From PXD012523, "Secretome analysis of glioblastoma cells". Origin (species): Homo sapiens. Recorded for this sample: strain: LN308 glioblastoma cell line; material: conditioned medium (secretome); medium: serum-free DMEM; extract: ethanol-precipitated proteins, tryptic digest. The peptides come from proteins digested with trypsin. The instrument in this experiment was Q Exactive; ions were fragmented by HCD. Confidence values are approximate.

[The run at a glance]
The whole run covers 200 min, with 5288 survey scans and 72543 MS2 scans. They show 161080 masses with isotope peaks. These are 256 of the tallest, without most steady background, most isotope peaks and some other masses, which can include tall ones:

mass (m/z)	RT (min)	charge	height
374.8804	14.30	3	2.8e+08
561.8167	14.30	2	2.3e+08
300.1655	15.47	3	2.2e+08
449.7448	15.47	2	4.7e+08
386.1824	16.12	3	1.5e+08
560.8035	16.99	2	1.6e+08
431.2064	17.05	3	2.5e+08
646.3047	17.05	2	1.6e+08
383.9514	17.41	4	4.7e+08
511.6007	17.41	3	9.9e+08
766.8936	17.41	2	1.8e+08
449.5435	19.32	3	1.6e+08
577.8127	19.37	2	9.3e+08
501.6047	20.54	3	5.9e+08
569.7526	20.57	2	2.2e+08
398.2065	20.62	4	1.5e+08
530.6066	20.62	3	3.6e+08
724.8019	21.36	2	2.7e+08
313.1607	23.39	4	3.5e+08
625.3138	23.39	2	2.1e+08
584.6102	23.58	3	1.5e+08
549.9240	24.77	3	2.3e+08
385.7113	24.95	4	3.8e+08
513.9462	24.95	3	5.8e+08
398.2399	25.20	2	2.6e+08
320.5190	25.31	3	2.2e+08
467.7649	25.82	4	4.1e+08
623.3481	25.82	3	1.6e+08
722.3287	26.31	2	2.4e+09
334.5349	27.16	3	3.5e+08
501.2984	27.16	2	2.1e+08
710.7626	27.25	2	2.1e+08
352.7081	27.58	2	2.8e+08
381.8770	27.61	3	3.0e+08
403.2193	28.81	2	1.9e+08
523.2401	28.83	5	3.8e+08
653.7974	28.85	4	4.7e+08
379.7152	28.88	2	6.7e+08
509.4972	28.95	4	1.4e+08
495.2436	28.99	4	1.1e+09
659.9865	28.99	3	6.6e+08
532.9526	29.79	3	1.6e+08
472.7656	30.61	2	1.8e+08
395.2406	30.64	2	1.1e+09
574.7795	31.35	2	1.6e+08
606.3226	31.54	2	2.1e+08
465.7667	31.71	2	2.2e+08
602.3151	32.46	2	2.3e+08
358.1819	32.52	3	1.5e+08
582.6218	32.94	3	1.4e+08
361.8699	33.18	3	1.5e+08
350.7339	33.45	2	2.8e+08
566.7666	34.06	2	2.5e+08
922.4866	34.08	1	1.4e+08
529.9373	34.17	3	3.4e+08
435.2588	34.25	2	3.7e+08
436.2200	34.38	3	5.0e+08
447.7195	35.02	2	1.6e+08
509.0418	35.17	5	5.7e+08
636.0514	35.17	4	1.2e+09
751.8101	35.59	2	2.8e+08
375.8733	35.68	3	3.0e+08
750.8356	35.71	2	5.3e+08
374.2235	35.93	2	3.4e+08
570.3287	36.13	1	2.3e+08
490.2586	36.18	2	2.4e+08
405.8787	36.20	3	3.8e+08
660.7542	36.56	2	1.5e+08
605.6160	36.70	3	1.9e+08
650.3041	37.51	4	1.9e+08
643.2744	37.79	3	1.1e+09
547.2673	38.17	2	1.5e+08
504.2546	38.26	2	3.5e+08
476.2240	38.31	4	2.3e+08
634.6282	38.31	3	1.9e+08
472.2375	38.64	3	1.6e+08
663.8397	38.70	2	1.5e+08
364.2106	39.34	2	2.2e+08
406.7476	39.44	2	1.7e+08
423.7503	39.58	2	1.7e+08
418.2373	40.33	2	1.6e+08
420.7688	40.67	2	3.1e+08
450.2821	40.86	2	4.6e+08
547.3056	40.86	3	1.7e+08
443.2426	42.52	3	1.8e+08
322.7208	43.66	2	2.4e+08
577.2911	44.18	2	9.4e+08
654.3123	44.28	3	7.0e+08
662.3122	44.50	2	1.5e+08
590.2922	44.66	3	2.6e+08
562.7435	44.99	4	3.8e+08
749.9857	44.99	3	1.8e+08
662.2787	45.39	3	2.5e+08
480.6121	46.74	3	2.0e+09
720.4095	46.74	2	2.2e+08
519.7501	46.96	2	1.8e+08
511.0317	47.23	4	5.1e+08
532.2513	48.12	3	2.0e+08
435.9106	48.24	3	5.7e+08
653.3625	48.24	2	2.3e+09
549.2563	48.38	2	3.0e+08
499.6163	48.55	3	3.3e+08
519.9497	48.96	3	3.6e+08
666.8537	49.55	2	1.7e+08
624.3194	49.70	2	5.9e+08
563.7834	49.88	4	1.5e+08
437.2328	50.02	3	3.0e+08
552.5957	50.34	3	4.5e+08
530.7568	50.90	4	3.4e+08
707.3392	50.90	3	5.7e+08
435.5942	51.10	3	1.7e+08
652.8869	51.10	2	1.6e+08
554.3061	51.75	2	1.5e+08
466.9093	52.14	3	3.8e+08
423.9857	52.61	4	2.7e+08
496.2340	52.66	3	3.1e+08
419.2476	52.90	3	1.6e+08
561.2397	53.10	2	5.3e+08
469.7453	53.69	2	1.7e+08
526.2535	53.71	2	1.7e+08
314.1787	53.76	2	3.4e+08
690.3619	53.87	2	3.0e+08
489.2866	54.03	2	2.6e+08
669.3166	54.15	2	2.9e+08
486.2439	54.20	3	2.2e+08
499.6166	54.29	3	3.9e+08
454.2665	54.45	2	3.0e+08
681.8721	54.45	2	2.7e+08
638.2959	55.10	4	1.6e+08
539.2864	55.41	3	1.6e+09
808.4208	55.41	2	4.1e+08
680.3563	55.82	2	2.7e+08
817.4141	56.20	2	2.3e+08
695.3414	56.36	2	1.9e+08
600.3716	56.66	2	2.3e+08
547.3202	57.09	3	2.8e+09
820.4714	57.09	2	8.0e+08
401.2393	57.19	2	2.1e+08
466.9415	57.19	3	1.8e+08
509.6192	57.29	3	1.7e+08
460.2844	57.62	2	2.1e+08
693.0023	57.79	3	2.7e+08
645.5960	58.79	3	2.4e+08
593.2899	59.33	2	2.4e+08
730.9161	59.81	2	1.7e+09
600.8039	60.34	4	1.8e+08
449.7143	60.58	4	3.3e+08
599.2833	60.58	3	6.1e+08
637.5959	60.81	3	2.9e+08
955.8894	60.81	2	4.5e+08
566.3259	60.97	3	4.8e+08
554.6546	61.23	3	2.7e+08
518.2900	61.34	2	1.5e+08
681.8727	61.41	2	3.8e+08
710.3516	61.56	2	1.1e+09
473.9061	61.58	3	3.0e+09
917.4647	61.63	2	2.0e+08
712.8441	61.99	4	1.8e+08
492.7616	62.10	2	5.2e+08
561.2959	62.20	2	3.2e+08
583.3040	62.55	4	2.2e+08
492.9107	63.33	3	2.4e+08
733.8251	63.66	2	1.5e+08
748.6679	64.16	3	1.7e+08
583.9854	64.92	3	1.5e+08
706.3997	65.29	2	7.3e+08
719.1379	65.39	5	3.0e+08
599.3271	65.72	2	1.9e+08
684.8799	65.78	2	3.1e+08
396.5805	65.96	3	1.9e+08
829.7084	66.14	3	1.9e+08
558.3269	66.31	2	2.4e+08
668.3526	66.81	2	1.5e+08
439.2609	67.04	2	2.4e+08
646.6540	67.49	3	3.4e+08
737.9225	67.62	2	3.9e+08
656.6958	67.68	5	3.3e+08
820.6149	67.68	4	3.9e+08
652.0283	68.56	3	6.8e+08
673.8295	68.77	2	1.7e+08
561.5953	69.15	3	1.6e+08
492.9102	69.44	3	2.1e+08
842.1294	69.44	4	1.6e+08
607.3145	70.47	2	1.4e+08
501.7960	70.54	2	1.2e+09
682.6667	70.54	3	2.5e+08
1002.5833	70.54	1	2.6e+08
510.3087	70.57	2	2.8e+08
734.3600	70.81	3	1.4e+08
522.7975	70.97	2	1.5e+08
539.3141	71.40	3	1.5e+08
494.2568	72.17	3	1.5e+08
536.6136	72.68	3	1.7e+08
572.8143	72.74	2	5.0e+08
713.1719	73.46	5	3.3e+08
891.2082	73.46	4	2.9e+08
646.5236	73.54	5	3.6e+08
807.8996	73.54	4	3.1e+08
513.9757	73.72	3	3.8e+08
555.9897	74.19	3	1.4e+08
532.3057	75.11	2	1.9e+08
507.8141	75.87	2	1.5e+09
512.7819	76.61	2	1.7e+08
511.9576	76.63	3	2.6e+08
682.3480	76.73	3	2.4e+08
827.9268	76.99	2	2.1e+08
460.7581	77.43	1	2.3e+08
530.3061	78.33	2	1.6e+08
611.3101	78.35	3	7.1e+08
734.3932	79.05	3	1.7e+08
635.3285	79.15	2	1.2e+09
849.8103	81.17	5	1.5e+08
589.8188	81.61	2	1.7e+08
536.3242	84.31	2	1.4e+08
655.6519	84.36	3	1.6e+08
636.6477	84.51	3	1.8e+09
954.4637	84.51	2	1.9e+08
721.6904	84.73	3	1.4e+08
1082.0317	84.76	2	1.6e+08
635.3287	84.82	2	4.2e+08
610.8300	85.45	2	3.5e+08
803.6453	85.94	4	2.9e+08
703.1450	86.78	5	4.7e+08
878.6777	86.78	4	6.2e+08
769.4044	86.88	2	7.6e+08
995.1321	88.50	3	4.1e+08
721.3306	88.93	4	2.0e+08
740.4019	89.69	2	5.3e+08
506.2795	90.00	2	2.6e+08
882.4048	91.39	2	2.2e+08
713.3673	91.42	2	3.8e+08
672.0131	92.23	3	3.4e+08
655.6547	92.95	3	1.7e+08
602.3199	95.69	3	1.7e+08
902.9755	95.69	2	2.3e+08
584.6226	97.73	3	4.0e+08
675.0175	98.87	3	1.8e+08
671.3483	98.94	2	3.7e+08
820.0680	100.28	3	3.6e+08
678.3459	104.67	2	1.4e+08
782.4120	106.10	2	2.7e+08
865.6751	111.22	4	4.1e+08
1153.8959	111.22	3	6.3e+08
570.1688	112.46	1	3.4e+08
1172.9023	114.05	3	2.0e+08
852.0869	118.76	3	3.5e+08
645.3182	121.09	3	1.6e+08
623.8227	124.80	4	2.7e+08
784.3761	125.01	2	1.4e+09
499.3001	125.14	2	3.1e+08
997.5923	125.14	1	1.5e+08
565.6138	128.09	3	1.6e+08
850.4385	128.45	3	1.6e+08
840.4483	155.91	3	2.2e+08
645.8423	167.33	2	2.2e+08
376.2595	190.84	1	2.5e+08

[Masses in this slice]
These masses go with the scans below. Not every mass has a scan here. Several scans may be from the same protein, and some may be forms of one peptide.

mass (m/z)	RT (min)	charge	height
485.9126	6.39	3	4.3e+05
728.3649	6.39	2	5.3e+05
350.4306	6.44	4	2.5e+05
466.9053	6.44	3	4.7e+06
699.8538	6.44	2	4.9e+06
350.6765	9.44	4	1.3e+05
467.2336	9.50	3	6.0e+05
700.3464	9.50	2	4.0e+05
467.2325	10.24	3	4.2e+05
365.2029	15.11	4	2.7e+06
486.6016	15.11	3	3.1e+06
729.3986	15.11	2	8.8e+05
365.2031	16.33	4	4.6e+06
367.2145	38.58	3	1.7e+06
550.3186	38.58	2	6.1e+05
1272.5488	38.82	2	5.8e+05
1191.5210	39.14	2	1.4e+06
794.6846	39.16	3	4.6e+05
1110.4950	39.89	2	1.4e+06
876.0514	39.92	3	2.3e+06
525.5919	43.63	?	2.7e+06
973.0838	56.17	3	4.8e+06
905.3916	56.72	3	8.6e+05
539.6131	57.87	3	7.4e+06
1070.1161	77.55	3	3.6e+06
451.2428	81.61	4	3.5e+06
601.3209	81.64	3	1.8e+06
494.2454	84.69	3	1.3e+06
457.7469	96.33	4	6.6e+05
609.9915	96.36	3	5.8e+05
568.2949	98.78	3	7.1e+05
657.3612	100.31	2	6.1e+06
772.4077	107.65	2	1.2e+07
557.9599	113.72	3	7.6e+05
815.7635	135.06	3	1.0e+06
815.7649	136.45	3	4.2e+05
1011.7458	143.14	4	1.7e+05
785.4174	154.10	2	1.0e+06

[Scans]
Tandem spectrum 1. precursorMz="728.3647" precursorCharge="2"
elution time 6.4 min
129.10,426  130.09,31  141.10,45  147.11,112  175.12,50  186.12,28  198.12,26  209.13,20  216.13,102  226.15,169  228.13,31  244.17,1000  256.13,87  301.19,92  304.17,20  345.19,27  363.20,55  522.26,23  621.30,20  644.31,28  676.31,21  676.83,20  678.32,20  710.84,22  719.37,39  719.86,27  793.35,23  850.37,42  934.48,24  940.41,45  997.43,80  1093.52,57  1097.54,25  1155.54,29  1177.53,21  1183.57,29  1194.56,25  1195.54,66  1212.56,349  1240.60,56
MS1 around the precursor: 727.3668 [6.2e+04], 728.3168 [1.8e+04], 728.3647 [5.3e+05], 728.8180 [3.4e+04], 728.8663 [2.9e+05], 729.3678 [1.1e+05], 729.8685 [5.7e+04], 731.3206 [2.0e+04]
Fragment ions:
129.10  y1-18
130.09  y1-17
147.11  y1
198.12  b2-18
216.13  b2
226.15  y2-18
244.17  y2
345.19  b3-18
363.20  b3
522.26  y4
678.32  b6
719.86  precursor-17^2
934.48  b8
1093.52  y9
1097.54  b9
1194.56  b10-18
1195.54  b10-17
1212.56  b10
1240.60  y10
Proposed sequence: SKFSNNAK(cam)YDPK
How sure: favoured, 70%
Alternatives: none of these, outside chance, 30%

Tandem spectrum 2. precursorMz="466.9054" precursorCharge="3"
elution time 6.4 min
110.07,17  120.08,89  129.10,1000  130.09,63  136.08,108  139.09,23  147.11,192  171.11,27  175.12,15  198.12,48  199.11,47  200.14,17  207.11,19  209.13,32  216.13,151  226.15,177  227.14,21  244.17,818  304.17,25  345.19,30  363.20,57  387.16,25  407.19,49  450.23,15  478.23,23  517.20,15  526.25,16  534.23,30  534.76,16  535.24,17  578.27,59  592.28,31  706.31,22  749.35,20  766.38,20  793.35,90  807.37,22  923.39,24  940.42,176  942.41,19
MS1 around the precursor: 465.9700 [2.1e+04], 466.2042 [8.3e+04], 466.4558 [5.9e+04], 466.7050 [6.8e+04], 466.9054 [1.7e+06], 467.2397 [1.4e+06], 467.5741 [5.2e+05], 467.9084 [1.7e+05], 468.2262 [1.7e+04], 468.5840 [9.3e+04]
Fragment ions:
120.08  imm(F)
129.10  y1-18
130.09  y1-17
136.08  imm(Y)
147.11  y1
198.12  b2-18
199.11  b2-17
200.14  int. AK
216.13  b2
226.15  y2-18
227.14  y2-17
244.17  y2
345.19  b3-18
363.20  b3
387.16  int. SNNA
407.19  int. KYD
450.23  b4
478.23  int. AKYD
578.27  b10^2
749.35  b7
Proposed sequence: SKFSNNAKYDPK
How sure: secure, 99%

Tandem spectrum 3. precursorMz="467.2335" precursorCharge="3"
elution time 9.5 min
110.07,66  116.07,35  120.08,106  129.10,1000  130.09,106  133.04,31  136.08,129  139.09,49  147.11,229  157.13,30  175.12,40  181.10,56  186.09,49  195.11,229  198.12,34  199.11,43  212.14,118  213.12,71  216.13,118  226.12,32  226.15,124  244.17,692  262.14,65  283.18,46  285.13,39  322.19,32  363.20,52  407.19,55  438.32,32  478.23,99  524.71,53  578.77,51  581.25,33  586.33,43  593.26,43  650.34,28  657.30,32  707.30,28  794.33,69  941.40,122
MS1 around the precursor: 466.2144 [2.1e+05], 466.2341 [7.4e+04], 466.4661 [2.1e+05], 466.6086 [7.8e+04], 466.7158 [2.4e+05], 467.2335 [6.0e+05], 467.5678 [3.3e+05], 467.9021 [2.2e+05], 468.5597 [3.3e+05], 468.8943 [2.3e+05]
Fragment ions:
120.08  imm(F)
129.10  y1-18
130.09  y1-17
136.08  imm(Y)
147.11  y1
198.12  b2-18
199.11  b2-17
216.13  b2
226.15  y2-18
244.17  y2
363.20  b3
407.19  int. KYD
478.23  int. N(deam)AKY
578.77  b10^2
Proposed sequence: SKFSNN(deam)AKYDPK
How sure: uncertain, 40%
Alternatives: SKFSN(deam)NAKYDPK, outside chance, 35%; none of these, outside chance, 25%
Localization is not certain.

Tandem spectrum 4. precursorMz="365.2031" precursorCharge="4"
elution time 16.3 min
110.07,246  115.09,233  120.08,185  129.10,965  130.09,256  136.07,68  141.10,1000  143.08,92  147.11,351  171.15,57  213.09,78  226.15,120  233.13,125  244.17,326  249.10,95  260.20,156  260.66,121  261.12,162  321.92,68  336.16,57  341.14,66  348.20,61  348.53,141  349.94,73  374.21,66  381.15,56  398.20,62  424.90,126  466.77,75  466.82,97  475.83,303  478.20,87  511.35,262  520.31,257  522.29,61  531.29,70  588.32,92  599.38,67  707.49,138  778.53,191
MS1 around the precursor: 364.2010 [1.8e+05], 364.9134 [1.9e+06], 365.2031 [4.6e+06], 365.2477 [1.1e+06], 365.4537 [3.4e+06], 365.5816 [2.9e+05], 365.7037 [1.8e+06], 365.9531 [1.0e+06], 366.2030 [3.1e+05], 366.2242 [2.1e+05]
Fragment ions:
110.07  imm(H)
120.08  imm(F)
129.10  y1-18
130.09  y1-17
136.07  imm(Y)
147.11  y1
260.20  y2
260.66  y4^2
341.14  int. PDQ
374.21  int. PYL
398.20  b3
424.90  y10^3
466.77  y7^2
478.20  int. PDQH
520.31  y4
522.29  y8-17^2
588.32  y9^2
Proposed sequence: (cam)-KPDQHFKPYLK
How sure: favoured, 70%
Alternatives: K(cam)PDQHFKPYLK, outside chance, 15%; none of these, outside chance, 15%
Localization is not certain.

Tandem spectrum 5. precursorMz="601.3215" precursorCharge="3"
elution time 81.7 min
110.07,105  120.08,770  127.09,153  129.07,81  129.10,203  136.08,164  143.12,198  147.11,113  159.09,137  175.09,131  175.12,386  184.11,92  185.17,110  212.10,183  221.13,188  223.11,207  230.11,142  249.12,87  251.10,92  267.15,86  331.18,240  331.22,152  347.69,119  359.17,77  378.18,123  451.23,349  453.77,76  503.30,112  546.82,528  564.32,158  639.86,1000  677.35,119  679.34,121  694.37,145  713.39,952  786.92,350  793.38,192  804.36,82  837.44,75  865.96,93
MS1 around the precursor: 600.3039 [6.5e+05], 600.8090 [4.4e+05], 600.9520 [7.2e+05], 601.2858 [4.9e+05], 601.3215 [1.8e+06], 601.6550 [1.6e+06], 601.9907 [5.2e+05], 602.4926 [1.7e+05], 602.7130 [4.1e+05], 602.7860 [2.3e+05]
Fragment ions:
110.07  imm(H)
120.08  imm(F)
129.07  b2
159.09  imm(W)
175.12  y1
212.10  b3-18
221.13  int. TF-28
230.11  b3
249.12  int. TF
331.22  y2
347.69  y5^2
359.17  b4-18
453.77  y7^2
503.30  y8^2
546.82  y9^2
639.86  y10^2
677.35  y5-17
694.37  y5
713.39  y11^2
786.92  y12^2
837.44  y13^2
865.96  y14^2
Proposed sequence: AGTFFWSVVIPHERR
How sure: secure, 99%

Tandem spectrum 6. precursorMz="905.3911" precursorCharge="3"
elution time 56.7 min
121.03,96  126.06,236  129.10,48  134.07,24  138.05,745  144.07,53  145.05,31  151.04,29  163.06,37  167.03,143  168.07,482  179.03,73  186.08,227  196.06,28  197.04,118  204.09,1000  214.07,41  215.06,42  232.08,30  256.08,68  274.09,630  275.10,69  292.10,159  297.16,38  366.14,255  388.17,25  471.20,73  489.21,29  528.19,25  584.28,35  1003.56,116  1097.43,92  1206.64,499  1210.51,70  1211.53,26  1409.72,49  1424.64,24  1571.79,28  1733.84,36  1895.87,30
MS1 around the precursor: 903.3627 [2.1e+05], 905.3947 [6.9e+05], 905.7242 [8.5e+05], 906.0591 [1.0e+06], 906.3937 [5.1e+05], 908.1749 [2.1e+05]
Fragment ions: none
Proposed sequence: not identified

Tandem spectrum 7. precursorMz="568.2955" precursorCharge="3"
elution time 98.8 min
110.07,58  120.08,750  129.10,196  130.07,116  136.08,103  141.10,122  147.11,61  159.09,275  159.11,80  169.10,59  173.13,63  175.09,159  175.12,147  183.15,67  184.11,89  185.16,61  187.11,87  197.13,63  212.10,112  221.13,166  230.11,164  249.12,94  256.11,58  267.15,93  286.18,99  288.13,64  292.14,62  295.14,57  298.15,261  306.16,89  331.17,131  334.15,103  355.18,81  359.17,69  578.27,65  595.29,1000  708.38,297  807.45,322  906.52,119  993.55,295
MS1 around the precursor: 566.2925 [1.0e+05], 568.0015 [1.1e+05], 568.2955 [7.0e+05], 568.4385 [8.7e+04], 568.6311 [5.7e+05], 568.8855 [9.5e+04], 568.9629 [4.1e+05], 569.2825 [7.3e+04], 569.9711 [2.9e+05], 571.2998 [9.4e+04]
Compared with scan 5, this peptide measures about 99.08 Da lighter. Recurring here: scan 5's b3 and y1. Shifted by that mass, divided by the ion's charge: that scan's y5 to 595.29 (y4 here), y5^2 to 298.15 (y4^2 here).
Fragment ions:
110.07  imm(H)
120.08  imm(F)
159.09  imm(W)
159.11  int. SV-28
169.10  int. SV-18
175.12  y1
187.11  int. SV
212.10  b3-18
221.13  int. TF-28
230.11  b3
249.12  int. TF
267.15  int. FF-28
286.18  int. SVV
292.14  int. PH(cam)
295.14  int. FF
298.15  y4^2
306.16  int. FW-28
334.15  int. FW
359.17  b4-18
578.27  y4-17
595.29  y4
708.38  y5
807.45  y6
906.52  y7
993.55  y8
Proposed sequence: AGTFFWSVVIPH(cam)ER
How sure: favoured, 65%
Alternatives: AGTFFWSVVIPHE(cam)R, outside chance, 5%; none of these, outside chance, 30%
Localization is not certain.

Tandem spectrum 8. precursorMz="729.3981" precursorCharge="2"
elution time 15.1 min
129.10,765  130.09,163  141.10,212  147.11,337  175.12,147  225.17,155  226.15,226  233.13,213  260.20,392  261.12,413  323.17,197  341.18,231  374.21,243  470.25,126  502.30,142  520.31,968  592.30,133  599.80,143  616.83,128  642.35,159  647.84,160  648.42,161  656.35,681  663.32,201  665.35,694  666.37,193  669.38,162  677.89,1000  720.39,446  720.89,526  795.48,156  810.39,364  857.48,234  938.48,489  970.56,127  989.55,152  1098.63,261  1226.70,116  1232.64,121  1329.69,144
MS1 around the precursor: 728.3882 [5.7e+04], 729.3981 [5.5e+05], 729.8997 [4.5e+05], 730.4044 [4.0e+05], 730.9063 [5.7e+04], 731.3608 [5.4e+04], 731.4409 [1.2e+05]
Fragment ions:
129.10  y1-18
130.09  y1-17
147.11  y1
226.15  b2
233.13  int. PY-28
260.20  y2
261.12  int. PY
323.17  b3-18
341.18  b3
374.21  int. PYL
470.25  int. H(cam)FK
502.30  y4-18
520.31  y4
599.80  b9^2
616.83  y9^2
647.84  b10-17^2
656.35  b10^2
663.32  b5
665.35  y10^2
720.39  precursor-18^2
720.89  precursor-18^2 iso1
795.48  y6
810.39  b6
938.48  b7
989.55  y7
1232.64  y9
1329.69  y10
Proposed sequence: KPDQH(cam)FKPYLK
How sure: probable, 90%

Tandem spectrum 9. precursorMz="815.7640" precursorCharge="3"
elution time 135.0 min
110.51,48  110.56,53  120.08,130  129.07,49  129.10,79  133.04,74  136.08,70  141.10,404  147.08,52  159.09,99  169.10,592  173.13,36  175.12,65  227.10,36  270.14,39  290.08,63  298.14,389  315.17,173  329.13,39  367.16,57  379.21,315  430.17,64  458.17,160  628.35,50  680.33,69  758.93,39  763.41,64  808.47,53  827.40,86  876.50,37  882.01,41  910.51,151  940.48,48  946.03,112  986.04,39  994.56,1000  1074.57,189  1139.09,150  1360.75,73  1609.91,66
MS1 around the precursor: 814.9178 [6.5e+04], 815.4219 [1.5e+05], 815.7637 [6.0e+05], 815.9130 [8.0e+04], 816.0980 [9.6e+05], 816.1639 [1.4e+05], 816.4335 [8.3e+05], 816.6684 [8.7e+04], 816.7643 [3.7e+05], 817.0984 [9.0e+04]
Fragment ions:
120.08  imm(F)
129.07  int. AG
133.04  imm(C(cam))
141.10  a2
169.10  b2
175.12  y1
270.14  a3
290.08  int. EC(cam)
298.14  b3
329.13  int. C(cam)PA
379.21  y3
430.17  a4
458.17  b4
628.35  int. PAGFVR
680.33  y6
758.93  y13^2
808.47  y14^2
827.40  y7
882.01  y15^2
910.51  y16^2
940.48  y8
946.03  y17^2
986.04  y18-17^2
994.56  y18^2
1074.57  y19^2
1139.09  y20^2
1360.75  y12
Proposed sequence: (+26)-AAEC(cam)PAGFVRPPLIIFSVDGFR
How sure: probable, 90%

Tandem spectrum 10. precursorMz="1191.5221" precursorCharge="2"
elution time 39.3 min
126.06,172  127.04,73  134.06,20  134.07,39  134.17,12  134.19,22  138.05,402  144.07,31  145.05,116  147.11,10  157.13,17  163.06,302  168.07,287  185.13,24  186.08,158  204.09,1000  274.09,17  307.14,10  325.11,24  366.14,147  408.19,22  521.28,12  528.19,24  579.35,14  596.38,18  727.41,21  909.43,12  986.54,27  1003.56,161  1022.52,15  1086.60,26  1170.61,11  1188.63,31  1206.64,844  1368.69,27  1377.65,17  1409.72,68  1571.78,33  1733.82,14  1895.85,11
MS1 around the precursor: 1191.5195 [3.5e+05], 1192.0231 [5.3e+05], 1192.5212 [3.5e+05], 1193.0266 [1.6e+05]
Fragment ions:
138.05  HexNAc fragment
144.07  HexNAc fragment
147.11  y1
157.13  a2
168.07  HexNAc-2H2O
185.13  b2
186.08  HexNAc-H2O
204.09  HexNAc
307.14  y2
366.14  HexHexNAc
408.19  y3
521.28  y4
528.19  Hex2HexNAc
579.35  b6-17
596.38  b6
1003.56  Y0
1206.64  Y1
1409.72  Y2
1571.78  Y3
1733.82  Y4
Proposed sequence: AIIAN(HexNAc2Hex6)LTC(cam)K
How sure: probable, 90%

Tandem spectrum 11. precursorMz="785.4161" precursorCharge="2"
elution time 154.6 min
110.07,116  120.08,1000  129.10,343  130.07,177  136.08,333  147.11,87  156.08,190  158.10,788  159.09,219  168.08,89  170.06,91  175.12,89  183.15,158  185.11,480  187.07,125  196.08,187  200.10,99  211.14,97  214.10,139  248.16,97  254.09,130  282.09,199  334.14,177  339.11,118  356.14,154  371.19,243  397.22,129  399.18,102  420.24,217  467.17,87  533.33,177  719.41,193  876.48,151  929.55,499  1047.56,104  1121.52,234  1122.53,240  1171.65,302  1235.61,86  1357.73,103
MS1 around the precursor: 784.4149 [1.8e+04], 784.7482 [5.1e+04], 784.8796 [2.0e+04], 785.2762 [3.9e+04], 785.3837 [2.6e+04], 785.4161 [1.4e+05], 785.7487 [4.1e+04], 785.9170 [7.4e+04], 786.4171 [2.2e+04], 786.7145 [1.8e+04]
Fragment ions:
129.10  y1-18
147.11  y1
159.09  imm(W)
185.11  a1
248.16  y2
371.19  a2
397.22  int. PLW
399.18  b2
420.24  y4
533.33  y5
719.41  y6
929.55  y8
1171.65  y11
1357.73  y12
Proposed sequence: (+26)-WWGGQPLWITATK
How sure: probable, 90%

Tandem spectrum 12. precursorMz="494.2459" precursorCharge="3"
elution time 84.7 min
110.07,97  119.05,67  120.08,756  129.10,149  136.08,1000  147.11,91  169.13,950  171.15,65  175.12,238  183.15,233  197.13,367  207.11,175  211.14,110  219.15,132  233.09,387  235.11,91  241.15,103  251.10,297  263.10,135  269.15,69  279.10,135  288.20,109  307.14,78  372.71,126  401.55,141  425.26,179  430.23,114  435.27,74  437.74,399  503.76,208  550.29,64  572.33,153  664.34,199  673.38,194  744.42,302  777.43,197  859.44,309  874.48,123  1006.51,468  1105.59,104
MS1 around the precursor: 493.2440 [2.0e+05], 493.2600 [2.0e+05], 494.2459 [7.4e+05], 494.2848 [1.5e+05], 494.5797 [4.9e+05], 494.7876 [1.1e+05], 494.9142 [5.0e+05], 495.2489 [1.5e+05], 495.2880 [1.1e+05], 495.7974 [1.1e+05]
Fragment ions:
110.07  imm(H)
120.08  imm(F)
136.08  imm(Y)
169.13  int. PV-28
175.12  y1
197.13  int. PV
235.11  int. FD-28
251.10  a2
263.10  int. FD
279.10  b2
288.20  y2
372.71  y6^2
401.55  y10^3
425.26  y3
430.23  y7^2
503.76  y8^2
572.33  y4
673.38  y5
744.42  y6
859.44  y7
1006.51  y8
1105.59  y9
Proposed sequence: YDPVFDATFHLR
How sure: secure, 99%

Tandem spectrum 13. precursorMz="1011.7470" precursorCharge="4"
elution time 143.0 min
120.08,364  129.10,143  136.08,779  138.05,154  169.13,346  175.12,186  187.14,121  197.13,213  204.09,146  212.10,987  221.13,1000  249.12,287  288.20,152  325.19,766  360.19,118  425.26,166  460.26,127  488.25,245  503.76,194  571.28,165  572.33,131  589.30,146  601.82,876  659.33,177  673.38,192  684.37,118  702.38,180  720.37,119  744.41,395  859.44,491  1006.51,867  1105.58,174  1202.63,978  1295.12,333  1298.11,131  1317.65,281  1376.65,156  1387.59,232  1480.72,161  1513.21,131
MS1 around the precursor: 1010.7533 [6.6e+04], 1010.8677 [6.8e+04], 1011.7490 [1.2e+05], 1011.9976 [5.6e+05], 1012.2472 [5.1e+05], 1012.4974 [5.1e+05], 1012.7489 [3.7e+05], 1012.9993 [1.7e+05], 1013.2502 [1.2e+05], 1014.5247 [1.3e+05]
Against scan 12, the neutral mass is about 2563.24 Da heavier. The peaks in common include that scan's y3, y4, y5, y6, y7, y8, y8^2 and y9.
Fragment ions:
120.08  imm(F)
136.08  imm(Y)
169.13  int. PV-28
175.12  y1
197.13  int. PV
212.10  int. PN
221.13  a2
249.12  b2
288.20  y2
325.19  int. PNL
425.26  y3
488.25  int. PNLY
503.76  y8^2
572.33  y4
589.30  int. PNLYT
601.82  y10^2
659.33  y11^2
673.38  y5
702.38  int. PNLYTL
744.41  y6
859.44  y7
1006.51  y8
1105.58  y9
1202.63  y10
1295.12  y23^2
1317.65  y11
1376.65  y24^2
1480.72  y12
Proposed sequence: TFPNLYTLATGLYPESHGIVGNSMYDPVFDATFHLR
How sure: probable, 90%

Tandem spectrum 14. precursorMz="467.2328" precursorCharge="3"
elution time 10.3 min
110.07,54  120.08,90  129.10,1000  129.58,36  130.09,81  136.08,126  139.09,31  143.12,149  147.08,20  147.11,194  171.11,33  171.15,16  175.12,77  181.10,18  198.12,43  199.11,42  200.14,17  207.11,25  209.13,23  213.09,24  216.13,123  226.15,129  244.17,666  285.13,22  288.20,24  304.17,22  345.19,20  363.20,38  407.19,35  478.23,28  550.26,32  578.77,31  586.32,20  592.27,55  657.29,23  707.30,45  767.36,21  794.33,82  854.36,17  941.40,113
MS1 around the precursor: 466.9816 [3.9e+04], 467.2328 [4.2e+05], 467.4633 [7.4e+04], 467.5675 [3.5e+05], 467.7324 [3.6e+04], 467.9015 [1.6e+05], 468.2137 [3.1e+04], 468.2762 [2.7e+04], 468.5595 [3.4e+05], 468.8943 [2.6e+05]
Fragment ions:
120.08  imm(F)
129.10  y1-18
130.09  y1-17
136.08  imm(Y)
147.11  y1
198.12  b2-18
199.11  b2-17
216.13  b2
226.15  y2-18
244.17  y2
345.19  b3-18
363.20  b3
407.19  int. KYD
478.23  int. N(deam)AKY
578.77  b10^2
Proposed sequence: SKFSNN(deam)AKYDPK
How sure: uncertain, 40%
Alternatives: SKFSN(deam)NAKYDPK, outside chance, 35%; none of these, outside chance, 25%
Localization is not certain.

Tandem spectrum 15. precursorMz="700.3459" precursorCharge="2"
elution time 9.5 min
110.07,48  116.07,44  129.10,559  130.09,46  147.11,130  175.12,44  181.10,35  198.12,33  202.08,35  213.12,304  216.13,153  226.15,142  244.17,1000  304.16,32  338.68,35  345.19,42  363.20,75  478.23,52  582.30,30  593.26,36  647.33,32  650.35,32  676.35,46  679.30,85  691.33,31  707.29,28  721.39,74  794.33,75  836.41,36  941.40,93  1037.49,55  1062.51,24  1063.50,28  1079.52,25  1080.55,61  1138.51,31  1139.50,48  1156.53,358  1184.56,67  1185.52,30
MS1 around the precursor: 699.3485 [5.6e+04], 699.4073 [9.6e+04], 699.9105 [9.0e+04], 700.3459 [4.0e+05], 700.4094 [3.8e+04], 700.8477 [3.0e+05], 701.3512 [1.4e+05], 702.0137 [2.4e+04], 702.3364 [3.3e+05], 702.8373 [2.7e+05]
Against scan 2, the neutral mass is about 0.98 Da heavier. The peaks in common include scan 2's b2, b3, y1 and y2.
Fragment ions:
129.10  y1-18
130.09  y1-17
147.11  y1
198.12  b2-18
202.08  int. SN
216.13  b2
226.15  y2-18
244.17  y2
345.19  b3-18
363.20  b3
478.23  int. N(deam)AKY
650.35  y5
679.30  b6
691.33  precursor-18^2
721.39  y6
836.41  y7
1037.49  y9
1138.51  b10-18
1139.50  b10-17
1156.53  b10
1184.56  y10
Proposed sequence: SKFSNN(deam)AKYDPK
How sure: secure, 98%

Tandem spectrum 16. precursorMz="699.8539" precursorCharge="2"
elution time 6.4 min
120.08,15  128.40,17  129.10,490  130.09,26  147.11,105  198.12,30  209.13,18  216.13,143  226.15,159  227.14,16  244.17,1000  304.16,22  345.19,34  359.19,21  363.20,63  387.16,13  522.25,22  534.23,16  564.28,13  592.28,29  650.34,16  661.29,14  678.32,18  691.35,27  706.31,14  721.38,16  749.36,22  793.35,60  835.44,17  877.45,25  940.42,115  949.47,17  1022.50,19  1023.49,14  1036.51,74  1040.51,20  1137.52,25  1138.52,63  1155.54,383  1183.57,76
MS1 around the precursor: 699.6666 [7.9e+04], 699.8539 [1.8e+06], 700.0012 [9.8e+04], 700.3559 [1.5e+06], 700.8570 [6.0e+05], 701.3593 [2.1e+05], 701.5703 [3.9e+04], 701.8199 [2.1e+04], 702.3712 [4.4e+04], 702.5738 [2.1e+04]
Same neutral mass as scan 2, in a different charge state and at about the same time. The peaks in common include scan 2's b2, b3, b7, y1 and y2.
Fragment ions:
120.08  imm(F)
129.10  y1-18
130.09  y1-17
147.11  y1
198.12  b2-18
216.13  b2
226.15  y2-18
227.14  y2-17
244.17  y2
345.19  b3-18
359.19  y3
363.20  b3
387.16  int. SNNA
522.25  y4
564.28  b5
592.28  y10^2
650.34  y5
661.29  b6-17
678.32  b6
721.38  y6
749.36  b7
835.44  y7
877.45  b8
949.47  y8
1022.50  b9-18
1023.49  b9-17
1036.51  y9
1040.51  b9
1137.52  b10-18
1138.52  b10-17
1155.54  b10
1183.57  y10
Proposed sequence: SKFSNNAKYDPK
How sure: secure, 99%

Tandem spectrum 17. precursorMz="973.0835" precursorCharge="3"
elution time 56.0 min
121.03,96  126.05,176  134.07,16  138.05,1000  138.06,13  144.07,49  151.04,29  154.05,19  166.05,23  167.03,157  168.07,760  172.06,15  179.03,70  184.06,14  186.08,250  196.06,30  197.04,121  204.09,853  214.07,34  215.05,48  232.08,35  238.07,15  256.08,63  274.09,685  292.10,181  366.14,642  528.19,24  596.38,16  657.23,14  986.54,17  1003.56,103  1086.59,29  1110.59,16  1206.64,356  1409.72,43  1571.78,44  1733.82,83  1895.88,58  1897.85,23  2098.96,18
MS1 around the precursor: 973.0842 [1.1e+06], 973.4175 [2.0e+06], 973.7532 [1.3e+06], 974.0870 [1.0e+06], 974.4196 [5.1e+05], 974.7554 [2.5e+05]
Fragment ions: none
Proposed sequence: no confident match

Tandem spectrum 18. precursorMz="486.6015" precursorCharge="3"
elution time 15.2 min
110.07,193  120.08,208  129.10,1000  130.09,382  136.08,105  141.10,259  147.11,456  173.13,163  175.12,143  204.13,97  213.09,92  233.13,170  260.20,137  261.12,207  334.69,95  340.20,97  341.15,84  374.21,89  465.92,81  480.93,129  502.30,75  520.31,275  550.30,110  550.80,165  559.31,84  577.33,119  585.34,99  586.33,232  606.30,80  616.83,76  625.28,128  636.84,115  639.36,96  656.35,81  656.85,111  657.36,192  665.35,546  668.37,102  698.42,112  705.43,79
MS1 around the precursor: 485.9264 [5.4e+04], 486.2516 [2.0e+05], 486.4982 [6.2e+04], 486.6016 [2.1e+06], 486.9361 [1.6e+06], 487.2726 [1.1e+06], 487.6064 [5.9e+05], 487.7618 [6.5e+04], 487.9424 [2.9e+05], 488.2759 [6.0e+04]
Same neutral mass as scan 8, in a different charge state and at about the same time. A modification may sit on another residue here, which would move the fragments between the two sites. The peaks in common include scan 8's b10^2, y1, y2, y4, y9^2 and y10^2.
Fragment ions:
110.07  imm(H)
120.08  imm(F)
129.10  y1-18
130.09  y1-17
136.08  imm(Y)
147.11  y1
213.09  int. PD
233.13  int. PY-28
260.20  y2
261.12  int. PY
341.15  int. PDQ
374.21  int. PYL
480.93  precursor-17^3
502.30  y4-18
520.31  y4
550.80  y8-17^2
559.31  y8^2
606.30  b5
616.83  y9^2
625.28  int. PDQHF
656.35  b10^2
656.85  y10-17^2
665.35  y10^2
705.43  y5
Proposed sequence: KPDQHFK(cam)PYLK
How sure: favoured, 75%
Alternatives: none of these, outside chance, 25%

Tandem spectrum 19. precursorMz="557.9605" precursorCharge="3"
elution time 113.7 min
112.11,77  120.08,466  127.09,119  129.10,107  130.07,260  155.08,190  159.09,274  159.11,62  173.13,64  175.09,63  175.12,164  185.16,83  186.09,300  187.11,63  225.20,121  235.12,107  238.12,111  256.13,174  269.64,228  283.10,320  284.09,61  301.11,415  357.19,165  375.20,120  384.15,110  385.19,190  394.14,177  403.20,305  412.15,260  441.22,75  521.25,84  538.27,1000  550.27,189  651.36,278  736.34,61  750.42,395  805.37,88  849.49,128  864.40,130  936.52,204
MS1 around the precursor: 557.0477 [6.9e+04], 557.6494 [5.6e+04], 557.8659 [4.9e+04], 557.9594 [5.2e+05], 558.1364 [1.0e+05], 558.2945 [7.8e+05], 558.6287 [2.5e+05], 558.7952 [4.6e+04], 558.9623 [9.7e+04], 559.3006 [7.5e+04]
Fragment ions:
120.08  imm(F)
127.09  a2
155.08  b2
159.09  imm(W)
159.11  int. SV-28
175.12  y1
187.11  int. SV
235.12  int. PH
238.12  b3-18
256.13  b3
269.64  y4^2
375.20  a4
385.19  b4-18
403.20  b4
441.22  y3
521.25  y4-17
538.27  y4
550.27  b5
651.36  y5
736.34  b6
750.42  y6
805.37  b7-18
849.49  y7
936.52  y8
Proposed sequence: (+26)-AGTFFWSVVIPHER
How sure: probable, 90%

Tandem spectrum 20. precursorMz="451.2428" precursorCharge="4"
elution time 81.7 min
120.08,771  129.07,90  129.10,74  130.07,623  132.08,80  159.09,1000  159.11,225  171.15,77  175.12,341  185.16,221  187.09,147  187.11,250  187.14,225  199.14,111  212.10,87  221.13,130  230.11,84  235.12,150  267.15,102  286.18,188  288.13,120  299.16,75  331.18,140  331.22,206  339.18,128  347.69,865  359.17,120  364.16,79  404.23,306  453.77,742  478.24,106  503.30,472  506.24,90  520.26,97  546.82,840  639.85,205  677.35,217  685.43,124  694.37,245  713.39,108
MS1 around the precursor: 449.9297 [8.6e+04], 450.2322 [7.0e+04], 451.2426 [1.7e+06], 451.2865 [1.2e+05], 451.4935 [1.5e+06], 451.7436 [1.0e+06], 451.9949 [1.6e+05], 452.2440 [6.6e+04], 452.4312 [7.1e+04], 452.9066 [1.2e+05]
The same neutral mass as scan 5, in a different charge state and at about the same time. The peaks in common include that scan's y2, y5, y5^2, y7^2, y8^2, y9^2, y10^2 and y11^2.
Fragment ions:
120.08  imm(F)
129.07  b2
159.09  imm(W)
159.11  int. SV-28
171.15  int. VV-28
175.12  y1
187.11  int. SV
199.14  int. VV
212.10  b3-18
230.11  b3
235.12  int. PH
286.18  int. SVV
299.16  y4^2
331.22  y2
339.18  y5-17^2
347.69  y5^2
359.17  b4-18
364.16  int. PHE
404.23  y6^2
453.77  y7^2
503.30  y8^2
506.24  b5-18
520.26  int. PHER
546.82  y9^2
639.85  y10^2
677.35  y5-17
694.37  y5
713.39  y11^2
Proposed sequence: AGTFFWSVVIPHERR
How sure: secure, 99%

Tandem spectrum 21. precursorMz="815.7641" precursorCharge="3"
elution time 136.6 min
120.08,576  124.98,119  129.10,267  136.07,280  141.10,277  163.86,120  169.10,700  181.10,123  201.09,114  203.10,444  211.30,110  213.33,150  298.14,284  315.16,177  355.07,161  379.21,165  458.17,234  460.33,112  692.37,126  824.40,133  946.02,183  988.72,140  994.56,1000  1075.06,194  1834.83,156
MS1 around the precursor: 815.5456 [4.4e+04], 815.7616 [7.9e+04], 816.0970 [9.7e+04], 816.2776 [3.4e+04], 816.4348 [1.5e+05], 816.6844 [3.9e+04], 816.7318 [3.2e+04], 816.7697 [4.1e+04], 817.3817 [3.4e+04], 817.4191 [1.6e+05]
Fragment ions:
120.08  imm(F)
141.10  a2
169.10  b2
201.09  int. AE
298.14  b3
379.21  y3
458.17  b4
946.02  y17^2
994.56  y18^2
Proposed sequence: (+26)-AAEC(cam)PAGFVRPPLIIFSVDGFR
How sure: uncertain, 40%
Alternatives: none of these, uncertain, 60%

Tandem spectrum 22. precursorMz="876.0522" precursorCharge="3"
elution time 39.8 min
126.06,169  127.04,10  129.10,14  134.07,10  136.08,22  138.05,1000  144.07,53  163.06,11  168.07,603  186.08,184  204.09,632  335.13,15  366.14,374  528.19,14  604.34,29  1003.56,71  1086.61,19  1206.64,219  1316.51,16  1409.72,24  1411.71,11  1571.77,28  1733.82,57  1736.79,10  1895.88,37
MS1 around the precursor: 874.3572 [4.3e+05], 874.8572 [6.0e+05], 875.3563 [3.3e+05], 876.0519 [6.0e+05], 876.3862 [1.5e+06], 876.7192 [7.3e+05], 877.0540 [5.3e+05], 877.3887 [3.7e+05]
Fragment ions: none
Proposed sequence: no peptide assigned

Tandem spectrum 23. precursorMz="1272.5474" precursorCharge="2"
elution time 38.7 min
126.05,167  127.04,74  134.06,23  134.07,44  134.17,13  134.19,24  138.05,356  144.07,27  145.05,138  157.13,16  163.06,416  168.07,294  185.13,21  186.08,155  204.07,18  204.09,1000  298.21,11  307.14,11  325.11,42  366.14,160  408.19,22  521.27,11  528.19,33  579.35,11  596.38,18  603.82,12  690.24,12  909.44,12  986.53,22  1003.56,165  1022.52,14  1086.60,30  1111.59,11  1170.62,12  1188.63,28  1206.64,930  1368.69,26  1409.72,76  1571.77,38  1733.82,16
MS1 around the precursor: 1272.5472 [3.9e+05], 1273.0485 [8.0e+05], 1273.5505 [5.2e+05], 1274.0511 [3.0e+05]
Fragment ions:
138.05  HexNAc fragment
144.07  HexNAc fragment
157.13  a2
168.07  HexNAc-2H2O
185.13  b2
186.08  HexNAc-H2O
204.09  HexNAc
298.21  b3
307.14  y2
366.14  HexHexNAc
408.19  y3
521.27  y4
528.19  Hex2HexNAc
579.35  b6-17
596.38  b6
603.82  Y1^2
1003.56  Y0
1206.64  Y1
1409.72  Y2
1571.77  Y3
1733.82  Y4
Proposed sequence: AIIAN(HexNAc2Hex7)LTC(cam)K
How sure: probable, 90%

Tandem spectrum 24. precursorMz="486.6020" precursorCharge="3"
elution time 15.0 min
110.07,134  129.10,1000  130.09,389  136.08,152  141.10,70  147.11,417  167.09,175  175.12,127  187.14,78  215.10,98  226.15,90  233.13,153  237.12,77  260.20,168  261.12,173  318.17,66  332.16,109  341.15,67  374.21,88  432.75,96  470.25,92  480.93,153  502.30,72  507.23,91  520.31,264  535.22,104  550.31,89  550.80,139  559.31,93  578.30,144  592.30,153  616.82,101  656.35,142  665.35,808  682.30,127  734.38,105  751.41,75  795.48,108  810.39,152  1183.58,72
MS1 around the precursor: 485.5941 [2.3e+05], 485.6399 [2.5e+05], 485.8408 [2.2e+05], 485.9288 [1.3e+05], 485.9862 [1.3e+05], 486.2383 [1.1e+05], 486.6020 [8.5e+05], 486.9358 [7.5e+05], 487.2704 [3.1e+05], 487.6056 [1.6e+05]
Same neutral mass as scan 8, at another charge and at about the same time. Recurring here: that scan's b6, b10^2, y1, y2, y4, y6, y9^2 and y10^2.
Fragment ions:
110.07  imm(H)
129.10  y1-18
130.09  y1-17
136.08  imm(Y)
147.11  y1
226.15  b2
233.13  int. PY-28
260.20  y2
261.12  int. PY
332.16  b5^2
341.15  int. PDQ
374.21  int. PYL
480.93  precursor-17^3
502.30  y4-18
520.31  y4
535.22  int. PDQH(cam)
559.31  y8^2
616.82  y9^2
656.35  b10^2
665.35  y10^2
682.30  int. PDQH(cam)F
795.48  y6
810.39  b6
Proposed sequence: KPDQH(cam)FKPYLK
How sure: favoured, 70%
Alternatives: none of these, outside chance, 30%

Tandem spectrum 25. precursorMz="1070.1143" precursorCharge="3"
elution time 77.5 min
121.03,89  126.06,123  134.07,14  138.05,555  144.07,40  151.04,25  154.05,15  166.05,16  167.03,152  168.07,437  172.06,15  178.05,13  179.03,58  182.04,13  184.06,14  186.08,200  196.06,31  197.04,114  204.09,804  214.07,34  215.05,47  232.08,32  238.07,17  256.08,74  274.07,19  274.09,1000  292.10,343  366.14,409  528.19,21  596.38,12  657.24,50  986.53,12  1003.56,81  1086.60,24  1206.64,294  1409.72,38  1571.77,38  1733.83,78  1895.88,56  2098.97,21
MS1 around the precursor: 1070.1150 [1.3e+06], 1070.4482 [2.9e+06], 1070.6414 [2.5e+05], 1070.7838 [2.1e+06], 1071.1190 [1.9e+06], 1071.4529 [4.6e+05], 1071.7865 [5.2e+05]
Fragment ions: none
Proposed sequence: unknown

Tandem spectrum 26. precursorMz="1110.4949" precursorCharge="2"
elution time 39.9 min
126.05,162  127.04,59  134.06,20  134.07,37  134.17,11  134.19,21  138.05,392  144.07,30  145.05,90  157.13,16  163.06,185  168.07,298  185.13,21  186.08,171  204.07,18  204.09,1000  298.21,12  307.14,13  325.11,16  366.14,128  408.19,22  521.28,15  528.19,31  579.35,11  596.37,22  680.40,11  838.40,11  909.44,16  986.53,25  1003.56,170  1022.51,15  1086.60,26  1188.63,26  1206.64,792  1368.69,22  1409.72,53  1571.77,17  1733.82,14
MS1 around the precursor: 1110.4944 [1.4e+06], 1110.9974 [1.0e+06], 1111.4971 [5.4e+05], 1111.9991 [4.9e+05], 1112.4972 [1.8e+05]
Fragment ions:
138.05  HexNAc fragment
144.07  HexNAc fragment
157.13  a2
168.07  HexNAc-2H2O
185.13  b2
186.08  HexNAc-H2O
204.09  HexNAc
298.21  b3
307.14  y2
366.14  HexHexNAc
408.19  y3
521.28  y4
528.19  Hex2HexNAc
579.35  b6-17
596.37  b6
680.40  b7-17
1003.56  Y0
1206.64  Y1
1409.72  Y2
1571.77  Y3
1733.82  Y4
Proposed sequence: AIIAN(HexNAc2Hex5)LTC(cam)K
How sure: probable, 90%

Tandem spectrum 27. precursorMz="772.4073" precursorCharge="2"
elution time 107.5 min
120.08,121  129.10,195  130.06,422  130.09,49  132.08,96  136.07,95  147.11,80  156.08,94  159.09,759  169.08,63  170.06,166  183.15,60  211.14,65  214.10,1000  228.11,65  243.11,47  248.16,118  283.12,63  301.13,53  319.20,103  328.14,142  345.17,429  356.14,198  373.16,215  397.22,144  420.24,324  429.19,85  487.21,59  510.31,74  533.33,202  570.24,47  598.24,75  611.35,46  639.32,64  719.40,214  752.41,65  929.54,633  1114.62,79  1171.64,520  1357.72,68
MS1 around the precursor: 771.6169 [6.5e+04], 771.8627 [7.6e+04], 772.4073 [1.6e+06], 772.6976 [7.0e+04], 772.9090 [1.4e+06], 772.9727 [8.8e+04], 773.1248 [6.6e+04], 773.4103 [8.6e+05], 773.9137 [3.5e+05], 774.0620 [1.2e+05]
Relative to scan 11, the neutral mass is about 26.02 Da lighter. Shared peaks include that scan's y1, y2, y4, y5, y6, y8, y11 and y12. Shifted by that mass: scan 11's b2 to 373.16.
Fragment ions:
129.10  y1-18
130.09  y1-17
147.11  y1
159.09  imm(W)
183.15  int. PL-28
211.14  int. PL
243.11  int. GGQ
248.16  y2
301.13  int. WGG
319.20  y3
345.17  a2
373.16  b2
397.22  int. PLW
420.24  y4
429.19  int. WGGQ
487.21  b4
510.31  int. PLWI
533.33  y5
598.24  b5-17
611.35  int. PLWIT
719.40  y6
929.54  y8
1114.62  y10
1171.64  y11
1357.72  y12
Proposed sequence: WWGGQPLWITATK
How sure: secure, 99%

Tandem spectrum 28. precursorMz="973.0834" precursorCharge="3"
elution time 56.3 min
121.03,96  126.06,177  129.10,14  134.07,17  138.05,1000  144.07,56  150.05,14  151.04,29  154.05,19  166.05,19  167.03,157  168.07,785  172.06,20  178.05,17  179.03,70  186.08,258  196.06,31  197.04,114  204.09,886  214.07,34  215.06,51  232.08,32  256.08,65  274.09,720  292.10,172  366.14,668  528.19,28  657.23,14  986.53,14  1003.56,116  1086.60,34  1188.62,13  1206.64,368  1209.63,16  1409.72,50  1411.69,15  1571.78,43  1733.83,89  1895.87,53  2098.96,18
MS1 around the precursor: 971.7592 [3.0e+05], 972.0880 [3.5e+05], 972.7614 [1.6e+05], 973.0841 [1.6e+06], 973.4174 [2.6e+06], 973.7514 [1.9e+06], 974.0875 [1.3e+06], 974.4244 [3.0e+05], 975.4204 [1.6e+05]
Fragment ions: none
Proposed sequence: unknown

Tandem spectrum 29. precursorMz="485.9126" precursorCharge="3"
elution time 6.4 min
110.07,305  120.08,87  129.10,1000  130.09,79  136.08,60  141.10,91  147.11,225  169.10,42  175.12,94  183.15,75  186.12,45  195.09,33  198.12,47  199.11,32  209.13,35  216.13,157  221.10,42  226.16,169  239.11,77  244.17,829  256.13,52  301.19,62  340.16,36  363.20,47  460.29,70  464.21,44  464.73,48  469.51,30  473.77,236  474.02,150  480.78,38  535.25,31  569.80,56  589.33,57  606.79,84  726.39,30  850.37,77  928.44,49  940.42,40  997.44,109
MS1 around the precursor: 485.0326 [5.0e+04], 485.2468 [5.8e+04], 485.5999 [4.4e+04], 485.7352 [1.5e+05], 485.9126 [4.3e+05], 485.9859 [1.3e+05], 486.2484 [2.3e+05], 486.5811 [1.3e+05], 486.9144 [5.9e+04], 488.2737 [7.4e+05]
Fragment ions: none
Proposed sequence: unknown

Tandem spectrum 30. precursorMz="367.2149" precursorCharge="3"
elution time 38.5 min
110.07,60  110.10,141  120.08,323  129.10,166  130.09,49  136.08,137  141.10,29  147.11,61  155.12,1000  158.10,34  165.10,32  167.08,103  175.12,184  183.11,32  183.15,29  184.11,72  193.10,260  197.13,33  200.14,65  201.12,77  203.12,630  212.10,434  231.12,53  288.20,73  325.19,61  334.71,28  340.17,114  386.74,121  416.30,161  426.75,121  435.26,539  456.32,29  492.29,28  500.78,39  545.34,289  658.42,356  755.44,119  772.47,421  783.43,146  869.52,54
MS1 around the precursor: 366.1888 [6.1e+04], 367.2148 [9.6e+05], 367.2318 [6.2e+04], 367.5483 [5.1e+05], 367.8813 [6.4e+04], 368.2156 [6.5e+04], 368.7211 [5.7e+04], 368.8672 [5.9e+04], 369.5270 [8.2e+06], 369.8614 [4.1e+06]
Fragment ions:
175.12  y1
184.11  int. PN-28
200.14  y3-17^2
203.12  a2
212.10  int. PN
231.12  b2
288.20  y2
325.19  int. PNI
386.74  y6^2
416.30  y3
426.75  y7-17^2
435.26  y7^2
500.78  y8^2
545.34  y4
658.42  y5
755.44  y6-17
772.47  y6
869.52  y7
Proposed sequence: VMPNIEKLR
How sure: secure, 99%

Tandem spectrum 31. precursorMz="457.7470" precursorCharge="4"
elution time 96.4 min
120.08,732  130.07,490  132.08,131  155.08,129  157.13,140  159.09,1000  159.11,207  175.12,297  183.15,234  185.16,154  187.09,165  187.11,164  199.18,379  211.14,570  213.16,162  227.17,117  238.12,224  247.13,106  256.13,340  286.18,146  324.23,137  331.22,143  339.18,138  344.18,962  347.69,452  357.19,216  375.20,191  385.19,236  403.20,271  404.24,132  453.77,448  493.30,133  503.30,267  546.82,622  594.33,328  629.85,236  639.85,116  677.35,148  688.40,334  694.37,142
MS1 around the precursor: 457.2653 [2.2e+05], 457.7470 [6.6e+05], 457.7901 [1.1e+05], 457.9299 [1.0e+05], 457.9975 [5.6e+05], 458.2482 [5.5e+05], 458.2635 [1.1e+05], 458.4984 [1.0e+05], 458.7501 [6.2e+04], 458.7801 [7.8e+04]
Against scan 5, this peptide measures about 26.02 Da heavier. The peaks in common include that scan's y1, y2, y5, y5^2, y7^2, y8^2, y9^2 and y10^2. Moved by the same mass: scan 5's b2 to 155.08, b3 to 256.13.
Fragment ions:
120.08  imm(F)
155.08  b2
159.09  imm(W)
159.11  int. SV-28
175.12  y1
183.15  int. IP-28
185.16  int. VI-28
187.11  int. SV
211.14  int. IP
213.16  int. VI
238.12  b3-18
256.13  b3
286.18  int. SVV
331.22  y2
339.18  y5-17^2
347.69  y5^2
375.20  a4
385.19  b4-18
403.20  b4
453.77  y7^2
503.30  y8^2
546.82  y9^2
639.85  y10^2
677.35  y5-17
694.37  y5
Proposed sequence: (+26)-AGTFFWSVVIPHERR
How sure: probable, 90%

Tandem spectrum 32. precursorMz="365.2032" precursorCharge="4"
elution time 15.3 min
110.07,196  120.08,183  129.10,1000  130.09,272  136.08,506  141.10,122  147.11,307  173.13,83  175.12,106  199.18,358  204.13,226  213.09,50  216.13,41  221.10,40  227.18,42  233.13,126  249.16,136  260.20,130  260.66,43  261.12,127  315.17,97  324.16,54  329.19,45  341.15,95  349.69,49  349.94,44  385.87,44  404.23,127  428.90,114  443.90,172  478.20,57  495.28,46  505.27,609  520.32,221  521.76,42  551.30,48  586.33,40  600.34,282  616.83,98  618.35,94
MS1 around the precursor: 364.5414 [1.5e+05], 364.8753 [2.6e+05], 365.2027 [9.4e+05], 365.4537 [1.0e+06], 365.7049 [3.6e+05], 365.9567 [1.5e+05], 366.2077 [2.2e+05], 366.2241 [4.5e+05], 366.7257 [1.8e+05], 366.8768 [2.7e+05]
Same neutral mass as scan 8, in a different charge state and at about the same time. Recurring here: scan 8's y1, y2, y4 and y9^2.
Fragment ions:
110.07  imm(H)
120.08  imm(F)
129.10  y1-18
130.09  y1-17
136.08  imm(Y)
147.11  y1
260.20  y2
260.66  y4^2
324.16  b3-17
341.15  int. PDQ
443.90  y10^3
495.28  y7^2
520.32  y4
616.83  y9^2
Proposed sequence: KPDQH(cam)FKPYLK
How sure: uncertain, 55%
Alternatives: KPDQHFK(cam)PYLK, outside chance, 15%; none of these, outside chance, 30%
Localization is not certain.

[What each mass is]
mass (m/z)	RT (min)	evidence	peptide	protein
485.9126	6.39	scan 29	unknown	-
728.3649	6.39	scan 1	SKFSNNAK(cam)YDPK (uncertain)	ENPP2, if the peptide is right
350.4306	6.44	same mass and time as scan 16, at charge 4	SKFSNNAKYDPK	ENPP2
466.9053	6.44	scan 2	SKFSNNAKYDPK	ENPP2
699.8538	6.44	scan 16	SKFSNNAKYDPK	ENPP2
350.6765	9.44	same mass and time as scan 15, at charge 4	SKFSNN(deam)AKYDPK	ENPP2
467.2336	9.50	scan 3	SKFSNN(deam)AKYDPK (only a guess)	ENPP2, if the peptide is right
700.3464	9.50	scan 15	SKFSNN(deam)AKYDPK	ENPP2
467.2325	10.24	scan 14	SKFSNN(deam)AKYDPK (only a guess)	ENPP2, if the peptide is right
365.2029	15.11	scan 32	KPDQH(cam)FKPYLK (uncertain)	ENPP2, if the peptide is right
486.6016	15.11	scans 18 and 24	KPDQHFK(cam)PYLK (uncertain)	ENPP2, if the peptide is right
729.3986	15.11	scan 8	KPDQH(cam)FKPYLK	ENPP2
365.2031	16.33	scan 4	(cam)-KPDQHFKPYLK (site uncertain)	ENPP2
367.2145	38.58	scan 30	VMPNIEKLR	ENPP2
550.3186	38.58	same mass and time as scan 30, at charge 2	VMPNIEKLR	ENPP2
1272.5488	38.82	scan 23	AIIAN(HexNAc2Hex7)LTC(cam)K	ENPP2
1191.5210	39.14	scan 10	AIIAN(HexNAc2Hex6)LTC(cam)K	ENPP2
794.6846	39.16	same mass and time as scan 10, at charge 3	AIIAN(HexNAc2Hex6)LTC(cam)K	ENPP2
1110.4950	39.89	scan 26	AIIAN(HexNAc2Hex5)LTC(cam)K	ENPP2
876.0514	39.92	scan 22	unknown	-
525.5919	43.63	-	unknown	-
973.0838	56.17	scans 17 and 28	unknown	-
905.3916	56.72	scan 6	unknown	-
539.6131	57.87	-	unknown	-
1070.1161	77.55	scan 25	unknown	-
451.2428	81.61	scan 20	AGTFFWSVVIPHERR	ENPP2
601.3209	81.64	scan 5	AGTFFWSVVIPHERR	ENPP2
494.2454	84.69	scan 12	YDPVFDATFHLR	ENPP2
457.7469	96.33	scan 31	(+26)-AGTFFWSVVIPHERR	ENPP2
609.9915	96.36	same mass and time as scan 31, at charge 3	(+26)-AGTFFWSVVIPHERR	ENPP2
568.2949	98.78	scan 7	AGTFFWSVVIPH(cam)ER (uncertain)	ENPP2, if the peptide is right
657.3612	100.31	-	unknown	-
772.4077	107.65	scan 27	WWGGQPLWITATK	ENPP2
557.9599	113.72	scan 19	(+26)-AGTFFWSVVIPHER	ENPP2
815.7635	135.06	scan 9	(+26)-AAEC(cam)PAGFVRPPLIIFSVDGFR	ENPP2
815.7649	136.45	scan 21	(+26)-AAEC(cam)PAGFVRPPLIIFSVDGFR (only a guess)	ENPP2, if the peptide is right
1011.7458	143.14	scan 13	TFPNLYTLATGLYPESHGIVGNSMYDPVFDATFHLR	ENPP2
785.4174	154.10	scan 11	(+26)-WWGGQPLWITATK	ENPP2

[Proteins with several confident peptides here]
- Scans 2, 4, 5, 8, 9, 10, 11, 12, 13, 15, 16, 19, 20, 23, 26, 27, 30 and 31: 10 peptides of Autotaxin (ENPP2, Q13822). These scans cover residues 154-175, 185-193, 210-245, 254-266, 271-285 and 395-426 of its 863 residues. Scans 1, 3, 7, 14, 18, 21, 24 and 32 may belong here too.